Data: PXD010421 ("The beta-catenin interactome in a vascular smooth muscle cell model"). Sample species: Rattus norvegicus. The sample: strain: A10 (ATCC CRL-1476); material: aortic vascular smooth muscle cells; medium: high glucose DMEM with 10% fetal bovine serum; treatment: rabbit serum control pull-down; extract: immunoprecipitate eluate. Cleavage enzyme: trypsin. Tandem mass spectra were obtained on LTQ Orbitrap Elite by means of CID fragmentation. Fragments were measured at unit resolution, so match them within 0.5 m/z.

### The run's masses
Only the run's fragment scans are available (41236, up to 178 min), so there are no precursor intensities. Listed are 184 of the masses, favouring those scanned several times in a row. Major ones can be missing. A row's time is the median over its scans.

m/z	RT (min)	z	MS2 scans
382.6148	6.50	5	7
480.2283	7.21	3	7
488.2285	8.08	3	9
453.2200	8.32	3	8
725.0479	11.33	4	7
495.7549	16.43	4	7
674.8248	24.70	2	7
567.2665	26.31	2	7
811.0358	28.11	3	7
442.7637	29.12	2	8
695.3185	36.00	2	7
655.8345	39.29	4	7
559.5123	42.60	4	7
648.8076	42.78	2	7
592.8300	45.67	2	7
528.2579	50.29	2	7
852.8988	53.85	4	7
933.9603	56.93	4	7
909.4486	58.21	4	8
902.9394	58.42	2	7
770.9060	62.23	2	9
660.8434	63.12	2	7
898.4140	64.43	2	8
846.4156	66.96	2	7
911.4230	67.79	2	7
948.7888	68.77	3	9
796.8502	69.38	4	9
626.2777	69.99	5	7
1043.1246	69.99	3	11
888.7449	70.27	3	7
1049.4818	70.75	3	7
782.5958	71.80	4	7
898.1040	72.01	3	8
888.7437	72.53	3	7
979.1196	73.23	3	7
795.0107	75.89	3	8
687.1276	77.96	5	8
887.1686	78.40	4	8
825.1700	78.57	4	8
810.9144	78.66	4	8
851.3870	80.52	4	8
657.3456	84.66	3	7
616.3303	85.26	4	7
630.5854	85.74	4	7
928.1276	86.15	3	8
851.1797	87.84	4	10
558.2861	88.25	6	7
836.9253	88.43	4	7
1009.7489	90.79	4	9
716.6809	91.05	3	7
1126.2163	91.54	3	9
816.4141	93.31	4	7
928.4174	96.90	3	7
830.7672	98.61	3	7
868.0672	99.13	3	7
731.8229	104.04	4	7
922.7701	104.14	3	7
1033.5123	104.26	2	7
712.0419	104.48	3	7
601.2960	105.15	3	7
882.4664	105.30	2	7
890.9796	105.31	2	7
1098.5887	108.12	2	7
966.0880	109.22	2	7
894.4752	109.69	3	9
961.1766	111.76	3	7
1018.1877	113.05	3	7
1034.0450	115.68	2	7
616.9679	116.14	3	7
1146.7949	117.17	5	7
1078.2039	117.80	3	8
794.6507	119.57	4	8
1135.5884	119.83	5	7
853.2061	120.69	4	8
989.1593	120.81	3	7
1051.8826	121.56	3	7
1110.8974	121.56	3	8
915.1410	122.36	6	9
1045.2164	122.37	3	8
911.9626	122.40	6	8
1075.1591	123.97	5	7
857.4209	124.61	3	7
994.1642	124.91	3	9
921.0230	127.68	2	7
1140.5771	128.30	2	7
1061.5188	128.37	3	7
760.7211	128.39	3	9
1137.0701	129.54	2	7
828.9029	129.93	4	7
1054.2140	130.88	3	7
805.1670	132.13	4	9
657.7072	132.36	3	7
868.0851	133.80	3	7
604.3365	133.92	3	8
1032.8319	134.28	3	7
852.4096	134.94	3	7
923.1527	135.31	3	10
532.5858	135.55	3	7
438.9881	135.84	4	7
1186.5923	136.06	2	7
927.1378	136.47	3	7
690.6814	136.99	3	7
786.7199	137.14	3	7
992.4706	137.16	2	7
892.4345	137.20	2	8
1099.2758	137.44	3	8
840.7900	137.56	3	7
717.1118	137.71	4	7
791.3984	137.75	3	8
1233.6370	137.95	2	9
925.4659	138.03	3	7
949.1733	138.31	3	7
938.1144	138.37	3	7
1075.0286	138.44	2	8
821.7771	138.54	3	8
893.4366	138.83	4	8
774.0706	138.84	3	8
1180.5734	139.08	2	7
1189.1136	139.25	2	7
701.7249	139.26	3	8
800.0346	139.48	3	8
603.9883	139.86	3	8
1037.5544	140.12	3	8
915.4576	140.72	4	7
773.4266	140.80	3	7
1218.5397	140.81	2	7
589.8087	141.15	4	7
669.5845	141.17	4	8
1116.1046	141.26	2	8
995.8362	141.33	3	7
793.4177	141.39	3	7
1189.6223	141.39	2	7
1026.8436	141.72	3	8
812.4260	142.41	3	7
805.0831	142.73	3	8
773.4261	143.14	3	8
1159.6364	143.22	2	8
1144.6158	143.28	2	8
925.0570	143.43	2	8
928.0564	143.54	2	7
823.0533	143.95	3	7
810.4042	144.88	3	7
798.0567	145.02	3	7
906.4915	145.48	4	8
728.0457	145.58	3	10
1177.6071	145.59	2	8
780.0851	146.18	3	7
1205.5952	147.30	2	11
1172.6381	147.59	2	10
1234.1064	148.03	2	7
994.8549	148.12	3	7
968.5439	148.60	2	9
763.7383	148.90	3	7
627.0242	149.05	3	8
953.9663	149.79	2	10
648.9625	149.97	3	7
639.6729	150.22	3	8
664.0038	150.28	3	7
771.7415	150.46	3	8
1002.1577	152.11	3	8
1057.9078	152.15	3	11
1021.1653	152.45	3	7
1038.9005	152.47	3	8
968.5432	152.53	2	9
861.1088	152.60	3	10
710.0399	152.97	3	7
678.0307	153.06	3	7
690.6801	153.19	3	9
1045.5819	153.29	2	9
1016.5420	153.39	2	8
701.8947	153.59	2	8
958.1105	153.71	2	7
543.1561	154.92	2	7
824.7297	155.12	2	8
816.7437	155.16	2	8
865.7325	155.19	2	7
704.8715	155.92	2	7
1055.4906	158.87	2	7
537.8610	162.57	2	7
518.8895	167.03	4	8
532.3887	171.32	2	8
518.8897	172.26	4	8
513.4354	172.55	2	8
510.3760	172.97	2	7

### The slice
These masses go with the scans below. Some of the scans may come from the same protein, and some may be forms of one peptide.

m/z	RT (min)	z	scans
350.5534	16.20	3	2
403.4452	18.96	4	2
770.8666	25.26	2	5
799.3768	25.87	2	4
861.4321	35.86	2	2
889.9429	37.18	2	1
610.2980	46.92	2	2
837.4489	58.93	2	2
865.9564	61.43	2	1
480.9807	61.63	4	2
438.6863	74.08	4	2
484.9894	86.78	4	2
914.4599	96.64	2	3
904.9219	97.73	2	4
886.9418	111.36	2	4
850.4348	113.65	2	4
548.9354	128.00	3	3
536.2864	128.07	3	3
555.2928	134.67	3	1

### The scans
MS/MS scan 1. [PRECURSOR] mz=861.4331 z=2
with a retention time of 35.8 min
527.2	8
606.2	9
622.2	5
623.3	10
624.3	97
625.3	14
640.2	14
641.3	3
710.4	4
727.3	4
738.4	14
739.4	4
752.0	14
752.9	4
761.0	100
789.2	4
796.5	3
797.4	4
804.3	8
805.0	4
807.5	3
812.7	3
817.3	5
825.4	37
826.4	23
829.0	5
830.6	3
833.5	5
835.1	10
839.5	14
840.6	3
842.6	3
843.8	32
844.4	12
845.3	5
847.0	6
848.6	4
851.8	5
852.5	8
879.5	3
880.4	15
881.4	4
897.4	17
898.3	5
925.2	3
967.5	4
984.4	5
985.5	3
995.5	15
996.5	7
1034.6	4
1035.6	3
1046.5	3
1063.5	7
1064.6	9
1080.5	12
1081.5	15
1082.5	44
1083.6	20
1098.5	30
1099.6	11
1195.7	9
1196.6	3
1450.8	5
Peptide candidates:
* NSPNNISGISNPPGTPR (99%)
Explained peaks:
761.0,y15(2+)
624.3,y6
1082.5,y11
825.4,y8
1098.5,b11
826.4,y8 isotope
1083.6,y11 isotope
897.4,b9
995.5,y10
880.4,b9-NH3
1081.5,b11-NH3
625.3,y6 isotope
738.4,y7
640.2,b6
752.0,y15-H2O(2+)
1080.5,b11-H2O
1099.6,b11 isotope
623.3,b6-NH3
1195.7,y12
1064.6,y11-H2O
527.2,b5 or y5
852.5,precursor-H2O(2+)
996.5,y10 isotope
984.4,b10
898.3,b9 isotope
1450.8,b15
622.2,b6-H2O
881.4,b9-NH3 isotope
739.4,y7 isotope
710.4,b7-NH3
967.5,b10-NH3
727.3,b7
879.5,b9-H2O
1196.6,y12 isotope
985.5,b10 isotope
641.3,b6 isotope

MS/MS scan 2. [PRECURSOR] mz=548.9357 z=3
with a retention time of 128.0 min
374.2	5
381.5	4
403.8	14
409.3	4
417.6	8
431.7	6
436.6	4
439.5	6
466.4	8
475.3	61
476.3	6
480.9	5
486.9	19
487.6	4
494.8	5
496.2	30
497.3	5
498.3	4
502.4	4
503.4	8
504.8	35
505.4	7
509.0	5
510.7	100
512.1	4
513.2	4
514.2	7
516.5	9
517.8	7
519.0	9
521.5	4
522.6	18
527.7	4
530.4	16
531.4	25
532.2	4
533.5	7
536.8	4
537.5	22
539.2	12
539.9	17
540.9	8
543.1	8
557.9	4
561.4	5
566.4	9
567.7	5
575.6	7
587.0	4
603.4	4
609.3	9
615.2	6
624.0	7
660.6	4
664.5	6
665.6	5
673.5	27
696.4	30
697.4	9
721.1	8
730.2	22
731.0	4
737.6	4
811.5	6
Peptide candidates:
* DALVNAVIDSLSAYR + a calcium ion in place of two protons (+37.947 Da) (site open) (90%)
Explained peaks:
475.3,b9(2+)
696.4,y6
496.2,y4
673.5,y12(2+)
531.4,y9(2+)
730.2,y13(2+)
519.0,b10(2+)
697.4,y6 isotope
609.3,y5
566.4,b11-H2O(2+) or b6-H2O
497.3,y4 isotope
513.2,b5
409.3,y3

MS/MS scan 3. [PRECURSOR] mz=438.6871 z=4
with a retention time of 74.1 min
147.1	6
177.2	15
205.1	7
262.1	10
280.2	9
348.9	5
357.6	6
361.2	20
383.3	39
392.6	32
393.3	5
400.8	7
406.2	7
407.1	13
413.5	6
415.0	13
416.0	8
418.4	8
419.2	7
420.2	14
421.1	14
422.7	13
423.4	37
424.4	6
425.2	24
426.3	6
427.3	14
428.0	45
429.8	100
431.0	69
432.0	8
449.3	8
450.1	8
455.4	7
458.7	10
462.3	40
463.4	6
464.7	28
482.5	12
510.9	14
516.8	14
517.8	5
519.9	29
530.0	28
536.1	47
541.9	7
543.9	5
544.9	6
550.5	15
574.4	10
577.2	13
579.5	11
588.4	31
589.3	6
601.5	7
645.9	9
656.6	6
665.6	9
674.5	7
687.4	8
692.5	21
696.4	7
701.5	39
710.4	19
Peptide candidates:
* GFAFVTFDDHDTVDK, carrying a calcium ion in place of two protons (+37.947 Da) at an undetermined site (90%)
Explained peaks:
462.3,y4
423.4,b4
588.4,b10(2+)
519.9,b9(2+)
361.2,y3
177.2,a2
516.8,y13(3+)
577.2,y5
579.5,b10-H2O(2+)
262.1,y2
645.9,b11(2+)
665.6,y11(2+)
205.1,b2
424.4,b4 isotope
147.1,y1
463.4,y4 isotope

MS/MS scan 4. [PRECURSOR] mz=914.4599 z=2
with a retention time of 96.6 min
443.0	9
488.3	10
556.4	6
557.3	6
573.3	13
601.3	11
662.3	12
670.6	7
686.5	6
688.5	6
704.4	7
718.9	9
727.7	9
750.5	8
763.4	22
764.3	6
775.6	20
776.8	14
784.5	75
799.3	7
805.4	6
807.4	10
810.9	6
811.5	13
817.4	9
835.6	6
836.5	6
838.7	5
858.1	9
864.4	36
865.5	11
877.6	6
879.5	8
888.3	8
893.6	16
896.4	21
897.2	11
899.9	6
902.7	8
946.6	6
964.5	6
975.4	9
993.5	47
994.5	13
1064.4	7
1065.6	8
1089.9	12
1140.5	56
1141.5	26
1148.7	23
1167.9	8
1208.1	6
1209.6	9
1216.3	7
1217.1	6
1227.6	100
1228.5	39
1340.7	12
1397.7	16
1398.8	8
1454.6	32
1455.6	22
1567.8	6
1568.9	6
Peptide candidates:
* LFIGGLSFETTDD[Carbamidomethyl]SLR (35%)
* LFIGGLSFETTD[Carbamidomethyl]DSLR (35%)
* something unlisted (30%)
Same sequence; the site is what is uncertain.
Explained peaks (top candidate):
1227.6,y10
784.5,y14(2+)
1140.5,y9
993.5,y8
1228.5,y10 isotope
864.4,y7
1454.6,y13
1141.5,y9 isotope
1455.6,y13 isotope
763.4,y6
775.6,y14-H2O(2+)
1397.7,y12
994.5,y8 isotope
1340.7,y11
662.3,y5
601.3,b6
865.5,y7 isotope
488.3,b5
817.4,b8-H2O
858.1,y15(2+)
1209.6,y10-H2O
718.9,y13-H2O(2+)
975.4,y8-H2O
1065.6,b10
1398.8,y12 isotope
688.5,b7
764.3,y6 isotope
964.5,b9
1568.9,y14 isotope
946.6,b9-H2O
835.6,b8
1567.8,y14

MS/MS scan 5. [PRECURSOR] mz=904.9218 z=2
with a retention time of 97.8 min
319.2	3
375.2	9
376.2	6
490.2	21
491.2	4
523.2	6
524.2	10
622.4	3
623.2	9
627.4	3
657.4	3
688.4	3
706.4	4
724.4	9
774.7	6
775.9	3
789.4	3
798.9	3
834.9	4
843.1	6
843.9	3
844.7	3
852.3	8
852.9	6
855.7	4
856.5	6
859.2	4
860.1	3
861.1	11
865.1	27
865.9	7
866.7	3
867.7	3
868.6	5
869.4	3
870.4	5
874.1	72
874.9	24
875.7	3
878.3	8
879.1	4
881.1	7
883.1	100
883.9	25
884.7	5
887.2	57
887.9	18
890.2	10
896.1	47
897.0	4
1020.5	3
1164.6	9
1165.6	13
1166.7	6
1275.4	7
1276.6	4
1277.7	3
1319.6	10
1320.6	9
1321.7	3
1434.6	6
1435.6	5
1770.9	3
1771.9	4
Peptide candidates:
* LFIGGLSFETTDDSLR with a calcium ion in place of two protons (+37.947 Da) (unlocalised) (40%)
* something unlisted (60%)
Explained peaks:
896.1,precursor-H2O(2+)
490.2,y4
1319.6,b12
1320.6,b12 isotope
375.2,y3
1434.6,b13
491.2,y4 isotope
706.4,y6
789.4,y7-H2O

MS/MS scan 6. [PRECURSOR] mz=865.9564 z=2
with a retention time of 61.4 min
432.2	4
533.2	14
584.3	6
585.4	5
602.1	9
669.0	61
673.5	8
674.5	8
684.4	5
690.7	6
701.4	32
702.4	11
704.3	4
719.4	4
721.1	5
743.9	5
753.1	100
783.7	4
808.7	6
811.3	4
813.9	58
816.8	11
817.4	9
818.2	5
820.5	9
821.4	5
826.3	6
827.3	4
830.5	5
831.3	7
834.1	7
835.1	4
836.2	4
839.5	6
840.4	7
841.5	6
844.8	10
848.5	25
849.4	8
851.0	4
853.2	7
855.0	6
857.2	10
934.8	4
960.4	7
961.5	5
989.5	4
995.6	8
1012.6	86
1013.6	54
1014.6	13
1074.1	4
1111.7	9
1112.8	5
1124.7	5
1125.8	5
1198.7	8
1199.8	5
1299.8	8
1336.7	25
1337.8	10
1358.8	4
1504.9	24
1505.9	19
Peptide candidates:
* [Carbamidomethyl]-C[Carbamidomethyl]TLTSVPQTQALLNK (35%)
* something unlisted (65%)
Explained peaks:
1012.6,y9
1013.6,y9 isotope
701.4,b6-H2O
533.2,b4
702.4,b6-H2O isotope
857.2,precursor-H2O(2+)
1111.7,y10
1299.8,y12
1198.7,y11
995.6,y9-NH3
1199.8,y11 isotope
1112.8,y10 isotope
719.4,b6
432.2,b3

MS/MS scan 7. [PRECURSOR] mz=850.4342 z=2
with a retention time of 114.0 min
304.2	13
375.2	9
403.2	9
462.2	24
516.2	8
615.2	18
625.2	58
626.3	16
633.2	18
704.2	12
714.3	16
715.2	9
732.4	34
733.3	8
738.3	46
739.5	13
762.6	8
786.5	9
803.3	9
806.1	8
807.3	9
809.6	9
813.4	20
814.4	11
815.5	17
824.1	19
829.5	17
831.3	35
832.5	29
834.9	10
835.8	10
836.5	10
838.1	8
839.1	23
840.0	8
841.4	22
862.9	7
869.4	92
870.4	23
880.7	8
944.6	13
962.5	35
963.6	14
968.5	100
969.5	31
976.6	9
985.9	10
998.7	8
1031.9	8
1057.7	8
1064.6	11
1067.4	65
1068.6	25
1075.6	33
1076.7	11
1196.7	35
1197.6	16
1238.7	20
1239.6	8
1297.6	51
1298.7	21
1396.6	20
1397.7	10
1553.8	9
Peptide candidates:
* FGVVTEVVMIYDAEK (99%)
Explained peaks:
968.5,y8
869.4,y7
1067.4,y9
625.2,y5
1297.6,y11
738.3,y6
962.5,b9
831.3,b8
1196.7,y10
732.4,b7
1075.6,b10
969.5,y8 isotope
1068.6,y9 isotope
462.2,y4
870.4,y7 isotope
841.4,precursor-H2O(2+)
1298.7,y11 isotope
1238.7,b11
1396.6,y12
813.4,b8-H2O
615.2,b6-H2O
633.2,b6
714.3,b7-H2O
626.3,y5 isotope
1197.6,y10 isotope
963.6,b9 isotope
304.2,b3
1076.7,b10 isotope
814.4,b8-H2O isotope
1397.7,y12 isotope
715.2,b7-H2O isotope
375.2,a4
403.2,b4
1553.8,b14
733.3,b7 isotope
1057.7,b10-H2O
1239.6,b11 isotope

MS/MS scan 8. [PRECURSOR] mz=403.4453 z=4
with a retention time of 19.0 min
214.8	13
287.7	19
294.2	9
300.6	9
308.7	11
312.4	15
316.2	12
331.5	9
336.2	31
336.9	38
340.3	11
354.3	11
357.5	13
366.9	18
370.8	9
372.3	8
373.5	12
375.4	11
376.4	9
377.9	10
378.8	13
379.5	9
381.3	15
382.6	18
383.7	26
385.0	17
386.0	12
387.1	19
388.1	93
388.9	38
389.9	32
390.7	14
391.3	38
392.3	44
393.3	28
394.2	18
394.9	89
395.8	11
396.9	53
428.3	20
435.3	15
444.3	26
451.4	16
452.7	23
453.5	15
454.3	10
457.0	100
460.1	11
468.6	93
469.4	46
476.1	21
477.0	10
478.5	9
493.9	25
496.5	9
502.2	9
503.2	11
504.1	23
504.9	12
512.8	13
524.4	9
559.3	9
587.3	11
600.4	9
Peptide candidates:
* [Carbamidomethyl]-GQNHNVQGFHPYR (25%)
* GQNH[Carbamidomethyl]NVQGFHPYR (10%)
* something unlisted (65%)
Same sequence; the site is what is uncertain.
Explained peaks (top candidate):
457.0,y11(3+)
452.7,y7(2+)
435.3,y3
354.3,b6(2+)
559.3,y9(2+)

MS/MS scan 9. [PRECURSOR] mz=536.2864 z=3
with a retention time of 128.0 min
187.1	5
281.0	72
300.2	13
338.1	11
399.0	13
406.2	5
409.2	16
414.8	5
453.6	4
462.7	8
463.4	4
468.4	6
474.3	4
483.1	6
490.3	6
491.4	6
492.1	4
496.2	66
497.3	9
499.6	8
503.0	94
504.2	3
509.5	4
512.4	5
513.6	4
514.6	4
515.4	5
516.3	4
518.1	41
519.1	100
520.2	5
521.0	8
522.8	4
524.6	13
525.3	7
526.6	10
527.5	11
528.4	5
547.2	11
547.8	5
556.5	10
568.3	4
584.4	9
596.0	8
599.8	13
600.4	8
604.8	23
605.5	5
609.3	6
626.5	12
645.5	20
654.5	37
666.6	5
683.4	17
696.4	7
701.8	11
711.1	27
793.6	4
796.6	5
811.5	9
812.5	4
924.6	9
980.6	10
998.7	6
Relative to scan 2, the neutral mass is about 37.95 Da lighter. The peaks in common include scan 2's y3, y4, y5 and y6. Moved by the same mass, divided by the ion's charge: scan 2's y9(2+) to 512.4, y12(2+) to 654.5, y13(2+) to 711.1.
Peptide candidates:
* DALVNAVIDSLSAYR (99%)
Explained peaks:
496.2,y4
654.5,y12(2+)
711.1,y13(2+)
604.8,y11(2+)
645.5,y12-H2O(2+)
683.4,b7
409.2,y3
599.8,b12(2+)
300.2,b3
399.0,b8(2+)
626.5,b13-H2O(2+)
338.1,y2
556.5,b11(2+)
811.5,y7
584.4,b6
924.6,y8
497.3,y4 isotope
596.0,y11-H2O(2+)
462.7,y8(2+)
696.4,y6
609.3,y5
406.2,y7(2+)
512.4,y9(2+)
187.1,b2
796.6,b8
812.5,y7 isotope

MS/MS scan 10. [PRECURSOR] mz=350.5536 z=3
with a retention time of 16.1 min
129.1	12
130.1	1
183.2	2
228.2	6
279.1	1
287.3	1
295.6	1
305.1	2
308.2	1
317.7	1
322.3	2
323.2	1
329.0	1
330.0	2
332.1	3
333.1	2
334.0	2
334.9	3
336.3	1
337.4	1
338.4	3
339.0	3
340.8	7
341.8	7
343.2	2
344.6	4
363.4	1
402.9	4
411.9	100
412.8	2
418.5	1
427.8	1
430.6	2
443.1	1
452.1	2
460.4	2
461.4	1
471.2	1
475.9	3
Peptide candidates:
* VKPGAHLTVK (99%)
Explained peaks:
411.9,y8(2+)
129.1,y1-H2O
475.9,y9(2+)
334.9,y6(2+)
460.4,y4

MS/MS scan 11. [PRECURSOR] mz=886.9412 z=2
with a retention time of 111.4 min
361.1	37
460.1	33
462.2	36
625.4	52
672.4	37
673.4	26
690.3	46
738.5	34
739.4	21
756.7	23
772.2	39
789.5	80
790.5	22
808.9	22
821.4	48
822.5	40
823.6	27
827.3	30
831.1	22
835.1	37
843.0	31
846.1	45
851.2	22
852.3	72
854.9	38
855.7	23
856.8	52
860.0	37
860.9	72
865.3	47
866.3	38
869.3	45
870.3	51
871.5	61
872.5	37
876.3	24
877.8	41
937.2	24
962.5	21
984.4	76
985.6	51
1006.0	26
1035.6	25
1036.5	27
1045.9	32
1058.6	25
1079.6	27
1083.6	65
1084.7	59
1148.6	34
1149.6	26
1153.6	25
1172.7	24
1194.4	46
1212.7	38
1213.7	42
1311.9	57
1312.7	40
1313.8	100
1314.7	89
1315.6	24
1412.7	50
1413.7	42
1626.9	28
Against scan 7, this peptide measures about 73.01 Da heavier. Shared peaks include scan 7's y4, y5 and y6. Shifted by that mass: scan 7's b9 to 1035.6, b10 to 1148.6, b11 to 1311.9, b14 to 1626.9.
Peptide candidates:
* [Carbamidomethyl]-FGVVTEVVM[Oxidation]IYDAEK (70%)
* something unlisted (30%)
Explained peaks:
1313.8,y11
1314.7,y11 isotope
789.5,b7
984.4,y8
1083.6,y9
1311.9,b11
625.4,y5
985.6,y8 isotope
1412.7,y12
690.3,b6
1413.7,y12 isotope
877.8,precursor-H2O(2+)
1212.7,y10
672.4,b6-H2O
361.1,b3
462.2,y4
738.5,y6
1148.6,b10
460.1,b4
1626.9,b14
1149.6,b10 isotope
1035.6,b9
756.7,y13(2+)
790.5,b7 isotope
739.4,y6 isotope

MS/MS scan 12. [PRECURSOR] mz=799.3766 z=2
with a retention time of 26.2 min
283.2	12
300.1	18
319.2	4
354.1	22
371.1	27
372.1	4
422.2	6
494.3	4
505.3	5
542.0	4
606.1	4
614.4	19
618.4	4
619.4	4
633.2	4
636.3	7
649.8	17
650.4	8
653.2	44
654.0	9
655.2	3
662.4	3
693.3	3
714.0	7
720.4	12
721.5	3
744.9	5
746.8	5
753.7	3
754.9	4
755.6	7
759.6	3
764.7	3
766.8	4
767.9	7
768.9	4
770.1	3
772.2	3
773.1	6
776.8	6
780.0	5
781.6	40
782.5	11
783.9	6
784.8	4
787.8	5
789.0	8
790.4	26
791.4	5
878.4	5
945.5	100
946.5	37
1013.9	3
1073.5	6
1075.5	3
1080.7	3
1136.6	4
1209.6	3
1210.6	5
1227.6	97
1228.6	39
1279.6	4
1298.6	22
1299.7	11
Peptide candidates:
* [Carbamidomethyl]-NQAPGQPGASQWGSR (85%)
* something unlisted (15%)
Explained peaks:
945.5,y9
1227.6,y12
653.2,b6
1228.6,y12 isotope
946.5,y9 isotope
371.1,b3
790.4,precursor-H2O(2+)
1298.6,y13
354.1,b3-NH3
614.4,y12(2+)
300.1,b2
649.8,y13(2+)
720.4,y6
283.2,b2-NH3
1299.7,y13 isotope
654.0,b6 isotope
636.3,b6-NH3
1073.5,y10
1210.6,y12-NH3
878.4,b9
505.3,y4
633.2,y5
319.2,y3
372.1,b3 isotope
1279.6,b12
721.5,y6 isotope
1075.5,b11-H2O
1209.6,y12-H2O

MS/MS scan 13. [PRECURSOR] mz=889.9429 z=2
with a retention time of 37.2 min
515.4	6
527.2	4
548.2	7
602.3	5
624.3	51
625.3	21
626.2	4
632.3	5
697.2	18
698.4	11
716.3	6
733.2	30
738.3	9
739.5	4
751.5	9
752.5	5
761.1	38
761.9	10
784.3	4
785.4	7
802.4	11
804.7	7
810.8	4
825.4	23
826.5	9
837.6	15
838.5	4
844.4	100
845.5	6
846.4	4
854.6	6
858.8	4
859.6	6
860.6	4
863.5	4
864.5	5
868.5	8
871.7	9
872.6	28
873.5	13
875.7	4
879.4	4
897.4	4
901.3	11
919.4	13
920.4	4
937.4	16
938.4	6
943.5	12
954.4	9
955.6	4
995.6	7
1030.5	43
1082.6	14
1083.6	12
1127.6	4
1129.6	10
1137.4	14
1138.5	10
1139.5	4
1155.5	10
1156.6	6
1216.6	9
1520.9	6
Against scan 1, the neutral mass is about 57.02 Da heavier. The peaks in common include scan 1's y6, y7, y8, y11 and y15(2+). Moved by the same mass: scan 1's b6 to 697.2, b7 to 784.3, b9 to 954.4, b11 to 1155.5.
Peptide candidates:
* [Carbamidomethyl]-NSPNNISGISNPPGTPR (90%)
Explained peaks:
624.3,y6
761.1,y15(2+)
825.4,y8
625.3,y6 isotope
697.2,b6
937.4,b9-NH3
1137.4,b11-H2O
1082.6,y11
1083.6,y11 isotope
1155.5,b11
826.5,y8 isotope
738.3,y7
954.4,b9
1156.6,b11 isotope
1520.9,y15
739.5,y7 isotope
527.2,y5
955.6,b9 isotope
784.3,b7

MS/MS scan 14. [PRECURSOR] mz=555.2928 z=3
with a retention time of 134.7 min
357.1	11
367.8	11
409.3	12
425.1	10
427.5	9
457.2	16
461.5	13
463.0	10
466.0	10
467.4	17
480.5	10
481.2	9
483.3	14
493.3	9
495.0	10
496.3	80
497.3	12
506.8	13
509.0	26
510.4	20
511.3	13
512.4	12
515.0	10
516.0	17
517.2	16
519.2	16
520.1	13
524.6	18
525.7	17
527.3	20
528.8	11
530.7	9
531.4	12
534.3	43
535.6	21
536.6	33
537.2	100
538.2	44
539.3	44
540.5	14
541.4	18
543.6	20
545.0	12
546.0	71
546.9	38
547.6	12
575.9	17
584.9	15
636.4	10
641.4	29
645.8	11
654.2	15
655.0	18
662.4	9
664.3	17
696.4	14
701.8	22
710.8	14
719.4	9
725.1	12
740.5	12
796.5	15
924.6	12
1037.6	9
Relative to scan 9, this peptide measures about 57.02 Da heavier. The peaks in common include that scan's y3, y4, y6, y8, y8(2+) and y13(2+). Shifted by that mass, divided by the ion's charge: that scan's b3 to 357.1, b6 to 641.4, b7 to 740.5, b8(2+) to 427.5, b11(2+) to 584.9.
Peptide candidates:
* [Carbamidomethyl]-DALVNAVIDSLSAYR (65%)
* D[Carbamidomethyl]ALVNAVIDSLSAYR (5%)
* something unlisted (30%)
Same sequence; the site is what is uncertain.
Explained peaks (top candidate):
496.3,y4
641.4,b6
584.9,b11(2+)
696.4,y6
710.8,y13(2+)
740.5,b7
409.3,y3
497.3,y4 isotope
924.6,y8
357.1,b3
463.0,y8(2+)
427.5,b8(2+)

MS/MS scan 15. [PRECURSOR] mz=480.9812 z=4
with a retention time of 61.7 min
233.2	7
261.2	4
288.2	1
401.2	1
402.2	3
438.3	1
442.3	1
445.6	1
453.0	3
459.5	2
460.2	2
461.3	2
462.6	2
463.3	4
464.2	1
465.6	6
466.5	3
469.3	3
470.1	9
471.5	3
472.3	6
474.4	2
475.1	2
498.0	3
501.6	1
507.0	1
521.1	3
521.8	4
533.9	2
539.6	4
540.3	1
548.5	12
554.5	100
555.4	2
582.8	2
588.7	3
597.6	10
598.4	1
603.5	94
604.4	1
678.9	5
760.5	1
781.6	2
Peptide candidates:
* IFVGGIKEDTEEYNLR, carrying a calcium ion in place of two protons (+37.947 Da) at an undetermined site (90%)
Explained peaks:
554.5,y14(3+)
603.5,y15(3+) or y9(2+)
597.6,y15-H2O(3+) or y15-NH3(3+)
233.2,a2
678.9,b12(2+)
261.2,b2
402.2,y3

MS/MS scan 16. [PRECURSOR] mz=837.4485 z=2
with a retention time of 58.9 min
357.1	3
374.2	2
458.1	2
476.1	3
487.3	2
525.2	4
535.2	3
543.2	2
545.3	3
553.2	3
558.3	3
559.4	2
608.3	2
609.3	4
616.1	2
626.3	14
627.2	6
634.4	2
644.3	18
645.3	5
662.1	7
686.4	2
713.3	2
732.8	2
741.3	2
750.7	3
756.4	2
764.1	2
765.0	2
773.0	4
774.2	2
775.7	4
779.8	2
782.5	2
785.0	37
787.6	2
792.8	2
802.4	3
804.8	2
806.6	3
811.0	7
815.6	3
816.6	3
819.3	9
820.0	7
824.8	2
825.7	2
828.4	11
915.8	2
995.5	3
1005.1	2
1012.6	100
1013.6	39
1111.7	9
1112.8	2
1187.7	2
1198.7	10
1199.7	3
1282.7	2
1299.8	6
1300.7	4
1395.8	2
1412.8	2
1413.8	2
Peptide candidates:
* C[Carbamidomethyl]TLTSVPQTQALLNK (99%)
Explained peaks:
1012.6,y9
1013.6,y9 isotope
644.3,b6-H2O
828.4,precursor-H2O(2+)
1198.7,y11
1111.7,y10
1299.8,y12
1300.7,b12
1199.7,y11 isotope
558.3,y5
545.3,b5-H2O
476.1,b4
357.1,b3-H2O
535.2,a5
995.5,y9-NH3
374.2,y3
686.4,y6
634.4,a6
1112.8,y10 isotope
1413.8,b13
487.3,y4

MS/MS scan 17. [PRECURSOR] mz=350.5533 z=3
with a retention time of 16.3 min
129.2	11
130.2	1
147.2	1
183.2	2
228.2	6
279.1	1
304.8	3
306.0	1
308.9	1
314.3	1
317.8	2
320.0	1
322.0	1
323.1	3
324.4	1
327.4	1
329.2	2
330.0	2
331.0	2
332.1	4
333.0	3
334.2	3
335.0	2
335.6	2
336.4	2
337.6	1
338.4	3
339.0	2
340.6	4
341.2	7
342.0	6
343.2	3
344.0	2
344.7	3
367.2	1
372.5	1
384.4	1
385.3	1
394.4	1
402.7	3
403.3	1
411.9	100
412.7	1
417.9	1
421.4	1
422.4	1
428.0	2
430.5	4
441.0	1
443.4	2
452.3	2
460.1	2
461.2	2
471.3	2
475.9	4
Peptide candidates:
* VKPGAHLTVK (98%)
Explained peaks:
411.9,y8(2+)
129.2,y1-H2O
475.9,y9(2+)
452.3,b9(2+)

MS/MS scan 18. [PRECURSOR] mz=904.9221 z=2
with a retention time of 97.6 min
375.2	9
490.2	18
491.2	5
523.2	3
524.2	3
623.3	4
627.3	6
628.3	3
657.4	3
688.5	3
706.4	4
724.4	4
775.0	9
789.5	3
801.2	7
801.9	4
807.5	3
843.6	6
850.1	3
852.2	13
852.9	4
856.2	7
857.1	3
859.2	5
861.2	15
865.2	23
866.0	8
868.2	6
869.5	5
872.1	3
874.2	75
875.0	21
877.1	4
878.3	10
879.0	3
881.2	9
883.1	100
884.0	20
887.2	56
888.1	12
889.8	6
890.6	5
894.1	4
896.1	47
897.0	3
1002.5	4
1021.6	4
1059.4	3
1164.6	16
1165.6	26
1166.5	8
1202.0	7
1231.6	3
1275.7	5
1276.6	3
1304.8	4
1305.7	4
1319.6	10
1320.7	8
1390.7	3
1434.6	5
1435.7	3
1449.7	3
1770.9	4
Peptide candidates: none found

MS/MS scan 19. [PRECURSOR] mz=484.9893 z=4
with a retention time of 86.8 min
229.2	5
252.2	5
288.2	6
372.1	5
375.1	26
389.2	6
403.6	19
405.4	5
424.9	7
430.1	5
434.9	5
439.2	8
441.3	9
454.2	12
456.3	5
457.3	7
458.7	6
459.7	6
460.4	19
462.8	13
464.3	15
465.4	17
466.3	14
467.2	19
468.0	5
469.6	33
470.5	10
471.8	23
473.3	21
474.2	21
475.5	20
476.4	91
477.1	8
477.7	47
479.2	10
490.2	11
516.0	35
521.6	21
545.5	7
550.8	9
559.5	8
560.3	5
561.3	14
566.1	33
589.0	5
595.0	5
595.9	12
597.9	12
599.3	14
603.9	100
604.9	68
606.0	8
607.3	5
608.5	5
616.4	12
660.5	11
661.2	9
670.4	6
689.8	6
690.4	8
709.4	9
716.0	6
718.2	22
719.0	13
Peptide candidates:
* KLFIGGLSFETTDDSLR + a calcium ion in place of two protons (+37.947 Da) (site open) (90%)
Explained peaks:
566.1,b10(2+)
375.1,y3
718.2,y13(2+)
561.3,y9(2+)
599.3,b6-NH3
616.4,b11(2+) or b6
490.2,y4
661.2,y11(2+)
559.5,b5
689.8,y12(2+)
288.2,y2
389.2,b3

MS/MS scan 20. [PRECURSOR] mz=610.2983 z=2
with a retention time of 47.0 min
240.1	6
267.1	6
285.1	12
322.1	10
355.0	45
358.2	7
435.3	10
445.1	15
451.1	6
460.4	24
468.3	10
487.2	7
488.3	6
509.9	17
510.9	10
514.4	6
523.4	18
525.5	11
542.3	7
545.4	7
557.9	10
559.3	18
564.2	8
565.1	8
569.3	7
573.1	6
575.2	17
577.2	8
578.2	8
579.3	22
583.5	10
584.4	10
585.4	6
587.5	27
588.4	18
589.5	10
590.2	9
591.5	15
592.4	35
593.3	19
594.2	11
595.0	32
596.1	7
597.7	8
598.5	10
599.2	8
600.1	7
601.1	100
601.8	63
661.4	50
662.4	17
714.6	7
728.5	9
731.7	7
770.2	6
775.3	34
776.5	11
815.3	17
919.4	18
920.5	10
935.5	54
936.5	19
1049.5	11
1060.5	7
Peptide candidates:
* [Carbamidomethyl]-LNC[Carbamidomethyl]NPELFR (85%)
* something unlisted (15%)
Explained peaks:
601.1,precursor-H2O(2+)
935.5,y7
661.4,y5
775.3,y6
936.5,y7 isotope
559.3,b4
662.4,y5 isotope
445.1,b3
285.1,b2
776.5,y6 isotope
1049.5,y8
525.5,y8(2+)
322.1,y2
435.3,y3
468.3,y7(2+)
564.2,y4
542.3,b4-NH3
267.1,b2-H2O

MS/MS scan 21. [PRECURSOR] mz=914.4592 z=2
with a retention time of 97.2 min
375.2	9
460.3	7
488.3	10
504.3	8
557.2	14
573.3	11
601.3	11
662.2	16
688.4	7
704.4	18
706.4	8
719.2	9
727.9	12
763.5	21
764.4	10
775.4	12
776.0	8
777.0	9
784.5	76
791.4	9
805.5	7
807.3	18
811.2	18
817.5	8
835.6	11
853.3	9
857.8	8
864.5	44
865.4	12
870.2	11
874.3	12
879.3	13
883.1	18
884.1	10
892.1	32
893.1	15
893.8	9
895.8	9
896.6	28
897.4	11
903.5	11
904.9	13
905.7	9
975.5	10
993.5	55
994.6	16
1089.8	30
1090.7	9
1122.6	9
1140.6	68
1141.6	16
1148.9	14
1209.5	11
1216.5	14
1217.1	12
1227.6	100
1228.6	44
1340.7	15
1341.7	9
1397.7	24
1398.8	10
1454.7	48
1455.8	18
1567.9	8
Peptide candidates:
* LFIGGLSFETTD[Carbamidomethyl]DSLR (35%)
* LFIGGLSFETTDD[Carbamidomethyl]SLR (35%)
* LFIGGLSFE[Carbamidomethyl]TTDDSLR (5%)
* something unlisted (25%)
Same sequence; the site is what is uncertain.
Explained peaks (top candidate):
1227.6,y10
784.5,y14(2+)
1140.6,y9
993.5,y8
1454.7,y13
864.5,y7
1228.6,y10 isotope
1397.7,y12
763.5,y6
1455.8,y13 isotope
994.6,y8 isotope
1141.6,y9 isotope
662.2,y5
1340.7,y11
865.4,y7 isotope
727.9,y13(2+)
601.3,b6
835.6,b8
488.3,b5
764.4,y6 isotope
975.5,y8-H2O
1398.8,y12 isotope
1341.7,y11 isotope
375.2,y3
817.5,b8-H2O
1567.9,y14
460.3,a5
688.4,b7

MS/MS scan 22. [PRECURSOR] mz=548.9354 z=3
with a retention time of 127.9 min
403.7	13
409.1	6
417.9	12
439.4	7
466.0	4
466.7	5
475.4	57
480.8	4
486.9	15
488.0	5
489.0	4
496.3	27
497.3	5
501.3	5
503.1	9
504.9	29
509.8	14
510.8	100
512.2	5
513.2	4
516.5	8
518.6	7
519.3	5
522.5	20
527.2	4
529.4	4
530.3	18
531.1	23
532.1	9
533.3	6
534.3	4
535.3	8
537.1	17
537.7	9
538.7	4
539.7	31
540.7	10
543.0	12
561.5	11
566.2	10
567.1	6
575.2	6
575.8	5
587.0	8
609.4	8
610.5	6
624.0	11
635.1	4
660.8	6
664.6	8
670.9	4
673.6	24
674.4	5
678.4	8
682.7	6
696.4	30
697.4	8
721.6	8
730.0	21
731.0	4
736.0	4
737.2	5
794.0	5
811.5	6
Same precursor as scan 2 and at about the same time. Shared peaks include scan 2's b9(2+), y3, y4, y5, y6, y9(2+), y12(2+) and y13(2+).
Peptide candidates:
* DALVNAVIDSLSAYR and a calcium ion in place of two protons (+37.947 Da), position not fixed by the fragments (90%)
Explained peaks:
475.4,b9(2+)
696.4,y6
496.3,y4
673.6,y12(2+)
531.1,y9(2+)
730.0,y13(2+)
543.0,precursor-H2O(3+)
624.0,y11(2+)
697.4,y6 isotope
609.4,y5
678.4,y6-H2O
409.1,y3
497.3,y4 isotope

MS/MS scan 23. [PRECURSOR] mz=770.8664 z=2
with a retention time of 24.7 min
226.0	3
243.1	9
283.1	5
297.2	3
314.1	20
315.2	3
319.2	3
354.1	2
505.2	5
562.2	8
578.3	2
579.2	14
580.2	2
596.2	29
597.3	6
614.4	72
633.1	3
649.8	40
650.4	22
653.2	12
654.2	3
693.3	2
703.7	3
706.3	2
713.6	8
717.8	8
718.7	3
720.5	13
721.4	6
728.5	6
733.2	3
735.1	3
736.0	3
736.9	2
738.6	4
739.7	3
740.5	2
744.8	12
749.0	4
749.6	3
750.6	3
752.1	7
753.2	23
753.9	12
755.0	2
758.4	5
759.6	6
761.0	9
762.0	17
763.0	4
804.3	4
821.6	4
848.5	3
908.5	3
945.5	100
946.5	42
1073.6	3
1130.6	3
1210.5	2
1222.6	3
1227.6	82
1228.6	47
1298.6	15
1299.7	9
Against scan 12, this peptide measures about 57.02 Da lighter. The peaks in common include scan 12's y4, y6, y9, y10, y12, y12(2+), y13 and y13(2+). Moved by the same mass: that scan's b2 to 243.1, b3 to 314.1, b6 to 596.2, b12 to 1222.6.
Peptide candidates:
* NQAPGQPGASQWGSR (99%)
Explained peaks:
945.5,y9
1227.6,y12
614.4,y12(2+)
1228.6,y12 isotope
946.5,y9 isotope
649.8,y13(2+)
596.2,b6
314.1,b3
762.0,precursor-H2O(2+)
1298.6,y13
579.2,b6-NH3
720.5,y6
243.1,b2
1299.7,y13 isotope
597.3,b6 isotope
721.4,y6 isotope
505.2,y4
804.3,b9-NH3
1073.6,y10
1130.6,y11
226.0,b2-NH3
848.5,y8
1222.6,b12
297.2,b3-NH3
908.5,b10
319.2,y3
578.3,b6-H2O
693.3,b7
580.2,b6-NH3 isotope
1210.5,y12-NH3

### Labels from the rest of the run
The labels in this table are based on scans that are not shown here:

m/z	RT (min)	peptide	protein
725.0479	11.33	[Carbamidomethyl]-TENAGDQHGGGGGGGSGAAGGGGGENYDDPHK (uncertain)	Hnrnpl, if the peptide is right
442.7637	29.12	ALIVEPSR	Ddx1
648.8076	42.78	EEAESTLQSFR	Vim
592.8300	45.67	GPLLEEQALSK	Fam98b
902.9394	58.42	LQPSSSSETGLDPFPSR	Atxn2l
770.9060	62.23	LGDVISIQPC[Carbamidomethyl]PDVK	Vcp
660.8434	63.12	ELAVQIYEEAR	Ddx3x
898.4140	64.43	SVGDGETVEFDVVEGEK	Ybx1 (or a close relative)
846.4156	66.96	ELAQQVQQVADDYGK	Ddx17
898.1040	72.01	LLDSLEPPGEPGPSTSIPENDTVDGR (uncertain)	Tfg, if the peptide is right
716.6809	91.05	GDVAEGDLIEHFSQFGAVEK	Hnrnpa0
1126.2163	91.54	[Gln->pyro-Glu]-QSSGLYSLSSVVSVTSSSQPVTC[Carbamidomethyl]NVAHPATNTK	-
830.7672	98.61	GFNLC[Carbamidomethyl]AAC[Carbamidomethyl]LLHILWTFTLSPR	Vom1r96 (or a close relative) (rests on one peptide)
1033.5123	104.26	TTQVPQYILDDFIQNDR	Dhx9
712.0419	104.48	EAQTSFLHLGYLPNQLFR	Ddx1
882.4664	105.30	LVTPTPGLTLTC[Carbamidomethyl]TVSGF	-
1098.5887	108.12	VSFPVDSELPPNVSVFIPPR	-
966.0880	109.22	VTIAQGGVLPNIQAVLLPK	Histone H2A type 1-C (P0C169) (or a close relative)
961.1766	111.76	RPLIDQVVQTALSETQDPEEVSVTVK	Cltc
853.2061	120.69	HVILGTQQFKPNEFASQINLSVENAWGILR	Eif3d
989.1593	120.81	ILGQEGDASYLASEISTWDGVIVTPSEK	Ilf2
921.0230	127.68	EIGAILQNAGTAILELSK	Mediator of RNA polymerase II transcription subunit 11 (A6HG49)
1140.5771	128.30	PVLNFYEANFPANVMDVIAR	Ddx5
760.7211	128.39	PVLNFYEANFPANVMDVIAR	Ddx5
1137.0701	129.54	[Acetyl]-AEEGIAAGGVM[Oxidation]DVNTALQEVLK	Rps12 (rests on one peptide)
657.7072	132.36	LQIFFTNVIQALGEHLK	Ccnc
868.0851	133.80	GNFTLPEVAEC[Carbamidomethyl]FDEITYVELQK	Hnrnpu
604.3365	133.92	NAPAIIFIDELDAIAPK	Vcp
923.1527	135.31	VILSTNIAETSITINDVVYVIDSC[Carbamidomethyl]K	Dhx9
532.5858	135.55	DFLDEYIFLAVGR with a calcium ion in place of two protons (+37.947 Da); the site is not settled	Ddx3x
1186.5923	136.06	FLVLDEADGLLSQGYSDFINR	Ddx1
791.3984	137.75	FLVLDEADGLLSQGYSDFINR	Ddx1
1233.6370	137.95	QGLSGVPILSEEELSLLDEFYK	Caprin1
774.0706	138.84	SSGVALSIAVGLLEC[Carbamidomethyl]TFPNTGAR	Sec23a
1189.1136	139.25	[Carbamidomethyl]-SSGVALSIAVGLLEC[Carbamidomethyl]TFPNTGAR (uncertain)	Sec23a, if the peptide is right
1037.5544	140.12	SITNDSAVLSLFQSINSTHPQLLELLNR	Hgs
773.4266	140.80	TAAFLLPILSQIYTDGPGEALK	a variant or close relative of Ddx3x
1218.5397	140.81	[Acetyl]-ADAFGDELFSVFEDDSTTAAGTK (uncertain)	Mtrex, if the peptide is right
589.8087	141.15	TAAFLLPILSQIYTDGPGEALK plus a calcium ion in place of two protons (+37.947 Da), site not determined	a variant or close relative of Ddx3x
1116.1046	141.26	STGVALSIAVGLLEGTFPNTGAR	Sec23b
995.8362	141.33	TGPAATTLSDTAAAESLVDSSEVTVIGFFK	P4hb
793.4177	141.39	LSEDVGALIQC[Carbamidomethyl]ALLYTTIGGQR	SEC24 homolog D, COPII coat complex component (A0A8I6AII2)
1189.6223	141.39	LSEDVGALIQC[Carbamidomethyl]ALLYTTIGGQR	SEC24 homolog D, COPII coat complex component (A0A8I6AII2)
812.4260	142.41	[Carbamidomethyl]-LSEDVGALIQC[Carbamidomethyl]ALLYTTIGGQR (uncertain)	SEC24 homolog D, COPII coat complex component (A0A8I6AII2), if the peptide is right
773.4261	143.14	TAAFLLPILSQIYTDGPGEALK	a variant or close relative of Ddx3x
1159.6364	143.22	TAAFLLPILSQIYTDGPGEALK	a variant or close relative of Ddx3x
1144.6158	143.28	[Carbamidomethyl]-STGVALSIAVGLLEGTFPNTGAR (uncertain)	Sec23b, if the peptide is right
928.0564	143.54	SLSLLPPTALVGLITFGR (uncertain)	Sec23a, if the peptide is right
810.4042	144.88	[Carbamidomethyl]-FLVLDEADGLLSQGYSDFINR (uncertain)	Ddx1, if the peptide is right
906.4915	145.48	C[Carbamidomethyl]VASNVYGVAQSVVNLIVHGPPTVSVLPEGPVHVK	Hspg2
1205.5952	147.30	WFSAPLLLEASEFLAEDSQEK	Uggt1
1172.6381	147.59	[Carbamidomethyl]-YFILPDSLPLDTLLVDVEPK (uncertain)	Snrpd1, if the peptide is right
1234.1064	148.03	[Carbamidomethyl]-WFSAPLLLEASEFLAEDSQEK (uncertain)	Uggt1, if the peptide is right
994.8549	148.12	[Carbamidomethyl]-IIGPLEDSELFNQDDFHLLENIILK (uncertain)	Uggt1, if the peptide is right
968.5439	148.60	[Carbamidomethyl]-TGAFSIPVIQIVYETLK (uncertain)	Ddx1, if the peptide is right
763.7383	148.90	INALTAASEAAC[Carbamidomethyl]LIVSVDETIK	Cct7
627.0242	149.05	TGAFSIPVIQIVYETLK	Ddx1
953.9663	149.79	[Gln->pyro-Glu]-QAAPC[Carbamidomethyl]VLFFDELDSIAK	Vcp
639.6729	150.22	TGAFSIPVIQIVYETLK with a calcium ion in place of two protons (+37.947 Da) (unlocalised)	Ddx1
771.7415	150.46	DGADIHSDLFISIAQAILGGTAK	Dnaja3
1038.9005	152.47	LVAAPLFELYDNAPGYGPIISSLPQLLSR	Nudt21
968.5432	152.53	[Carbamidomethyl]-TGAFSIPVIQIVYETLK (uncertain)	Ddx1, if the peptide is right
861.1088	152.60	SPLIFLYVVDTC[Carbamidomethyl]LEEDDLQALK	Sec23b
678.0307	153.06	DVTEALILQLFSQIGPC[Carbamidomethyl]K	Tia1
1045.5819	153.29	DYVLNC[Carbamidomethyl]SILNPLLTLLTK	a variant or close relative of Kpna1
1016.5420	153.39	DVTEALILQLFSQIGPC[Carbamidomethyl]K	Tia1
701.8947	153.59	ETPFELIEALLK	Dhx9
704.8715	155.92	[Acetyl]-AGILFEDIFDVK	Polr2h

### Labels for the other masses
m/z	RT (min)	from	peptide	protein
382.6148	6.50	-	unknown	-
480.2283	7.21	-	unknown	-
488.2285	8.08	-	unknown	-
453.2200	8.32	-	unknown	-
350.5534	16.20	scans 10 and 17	VKPGAHLTVK	Hnrnpa3
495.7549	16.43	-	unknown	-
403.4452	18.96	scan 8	[Carbamidomethyl]-GQNHNVQGFHPYR (only a guess)	Dazap1, if the peptide is right
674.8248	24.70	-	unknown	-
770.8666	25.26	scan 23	NQAPGQPGASQWGSR	Dazap1
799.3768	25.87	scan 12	[Carbamidomethyl]-NQAPGQPGASQWGSR	Dazap1
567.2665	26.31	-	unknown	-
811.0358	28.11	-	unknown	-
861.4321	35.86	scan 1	NSPNNISGISNPPGTPR	Ssbp3
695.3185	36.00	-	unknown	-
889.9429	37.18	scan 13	[Carbamidomethyl]-NSPNNISGISNPPGTPR	Ssbp3
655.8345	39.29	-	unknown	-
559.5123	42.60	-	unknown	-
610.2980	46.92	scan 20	[Carbamidomethyl]-LNC[Carbamidomethyl]NPELFR	Sec24a
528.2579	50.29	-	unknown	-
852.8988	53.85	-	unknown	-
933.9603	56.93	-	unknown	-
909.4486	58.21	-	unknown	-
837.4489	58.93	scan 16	C[Carbamidomethyl]TLTSVPQTQALLNK	Sec24a
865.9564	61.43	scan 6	[Carbamidomethyl]-C[Carbamidomethyl]TLTSVPQTQALLNK (only a guess)	Sec24a, if the peptide is right
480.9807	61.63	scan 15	IFVGGIKEDTEEYNLR with a calcium ion in place of two protons (+37.947 Da) (unlocalised)	Hnrnpa3
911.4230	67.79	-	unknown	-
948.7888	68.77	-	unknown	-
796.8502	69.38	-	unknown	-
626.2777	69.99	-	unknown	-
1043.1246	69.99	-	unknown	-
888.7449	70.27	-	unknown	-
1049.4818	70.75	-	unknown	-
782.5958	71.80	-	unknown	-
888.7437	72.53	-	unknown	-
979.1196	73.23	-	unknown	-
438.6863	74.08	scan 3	GFAFVTFDDHDTVDK + a calcium ion in place of two protons (+37.947 Da) (site open)	Hnrnpa3
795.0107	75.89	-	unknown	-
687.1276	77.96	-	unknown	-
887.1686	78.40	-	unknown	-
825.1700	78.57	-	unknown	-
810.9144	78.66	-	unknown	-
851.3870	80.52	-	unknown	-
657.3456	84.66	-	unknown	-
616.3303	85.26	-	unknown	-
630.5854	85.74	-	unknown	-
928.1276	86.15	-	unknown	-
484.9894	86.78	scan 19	KLFIGGLSFETTDDSLR and a calcium ion in place of two protons (+37.947 Da), position not fixed by the fragments	Hnrnpa3
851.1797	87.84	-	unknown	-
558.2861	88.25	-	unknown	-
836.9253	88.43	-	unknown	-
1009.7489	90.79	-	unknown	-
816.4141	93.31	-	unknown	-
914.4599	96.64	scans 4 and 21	LFIGGLSFETTDD[Carbamidomethyl]SLR (only a guess)	Hnrnpa3, if the peptide is right
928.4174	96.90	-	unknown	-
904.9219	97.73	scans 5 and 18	LFIGGLSFETTDDSLR, carrying a calcium ion in place of two protons (+37.947 Da) at an undetermined site (only a guess)	Hnrnpa3, if the peptide is right
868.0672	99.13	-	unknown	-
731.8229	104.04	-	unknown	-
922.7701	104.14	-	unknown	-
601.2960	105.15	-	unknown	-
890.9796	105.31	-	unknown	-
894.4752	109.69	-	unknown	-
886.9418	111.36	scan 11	[Carbamidomethyl]-FGVVTEVVM[Oxidation]IYDAEK (uncertain)	Dazap1, if the peptide is right
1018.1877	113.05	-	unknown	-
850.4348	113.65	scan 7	FGVVTEVVMIYDAEK	Dazap1
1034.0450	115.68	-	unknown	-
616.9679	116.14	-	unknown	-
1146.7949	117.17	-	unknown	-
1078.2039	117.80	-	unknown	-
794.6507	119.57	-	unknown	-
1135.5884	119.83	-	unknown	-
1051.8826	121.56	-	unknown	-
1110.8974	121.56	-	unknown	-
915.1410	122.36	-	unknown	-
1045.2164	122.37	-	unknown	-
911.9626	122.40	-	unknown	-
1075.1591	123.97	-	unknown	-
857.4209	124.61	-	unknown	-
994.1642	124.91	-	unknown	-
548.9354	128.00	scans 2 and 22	DALVNAVIDSLSAYR + a calcium ion in place of two protons (+37.947 Da) (site open)	Sec24a
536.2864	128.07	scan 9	DALVNAVIDSLSAYR	Sec24a
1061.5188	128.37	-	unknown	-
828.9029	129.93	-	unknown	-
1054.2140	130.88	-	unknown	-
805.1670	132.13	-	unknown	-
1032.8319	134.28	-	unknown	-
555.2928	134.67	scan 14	[Carbamidomethyl]-DALVNAVIDSLSAYR (uncertain)	Sec24a, if the peptide is right
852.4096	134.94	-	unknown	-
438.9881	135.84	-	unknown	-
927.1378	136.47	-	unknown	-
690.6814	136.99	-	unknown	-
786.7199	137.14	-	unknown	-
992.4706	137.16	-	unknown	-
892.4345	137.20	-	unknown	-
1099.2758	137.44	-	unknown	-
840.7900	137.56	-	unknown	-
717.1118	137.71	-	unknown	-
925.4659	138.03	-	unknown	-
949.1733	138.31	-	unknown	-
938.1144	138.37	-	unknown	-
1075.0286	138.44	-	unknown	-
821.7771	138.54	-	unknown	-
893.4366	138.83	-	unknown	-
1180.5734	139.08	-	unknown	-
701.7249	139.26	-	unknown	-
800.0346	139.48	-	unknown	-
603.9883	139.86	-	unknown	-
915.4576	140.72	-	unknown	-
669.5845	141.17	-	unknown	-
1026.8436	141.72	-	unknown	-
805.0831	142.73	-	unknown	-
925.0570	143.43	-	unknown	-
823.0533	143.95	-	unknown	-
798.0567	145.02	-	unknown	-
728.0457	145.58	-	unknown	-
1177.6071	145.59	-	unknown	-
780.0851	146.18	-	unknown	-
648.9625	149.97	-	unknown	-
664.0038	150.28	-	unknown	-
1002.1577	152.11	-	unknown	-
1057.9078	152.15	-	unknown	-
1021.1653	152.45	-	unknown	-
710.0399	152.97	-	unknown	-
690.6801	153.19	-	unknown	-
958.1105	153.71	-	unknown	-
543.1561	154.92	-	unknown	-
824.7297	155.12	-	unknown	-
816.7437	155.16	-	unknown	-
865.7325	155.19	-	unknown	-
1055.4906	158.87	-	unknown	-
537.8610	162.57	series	likely an ethoxylated polymer, one of a series with steps of C2H4O	-
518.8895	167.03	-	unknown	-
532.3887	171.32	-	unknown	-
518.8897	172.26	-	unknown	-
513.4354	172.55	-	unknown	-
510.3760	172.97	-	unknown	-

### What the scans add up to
- Scans 2, 9, 16, 20 and 22: 3 peptides of SEC24 homolog A, COPII coat complex component (Sec24a, D3ZZA8). These scans cover residues 375-398 and 861-875 of its 1089 residues. Scans 6 and 14 may belong here too.
- Scans 3, 10, 15, 17 and 19: 4 peptides of Heterogeneous nuclear ribonucleoprotein A3 (Hnrnpa3, Q6URK4). These scans cover residues 36-52, 117-126, 128-143 and 168-182 of its 379 residues. Scans 4, 5 and 21 may belong here too.
- Scans 7, 12 and 23: 2 peptides of DAZ-associated protein 1 (Dazap1, A0A8J8XF56). These scans cover residues 136-150 and 195-209 of its 406 residues. Scans 8 and 11 may belong here too.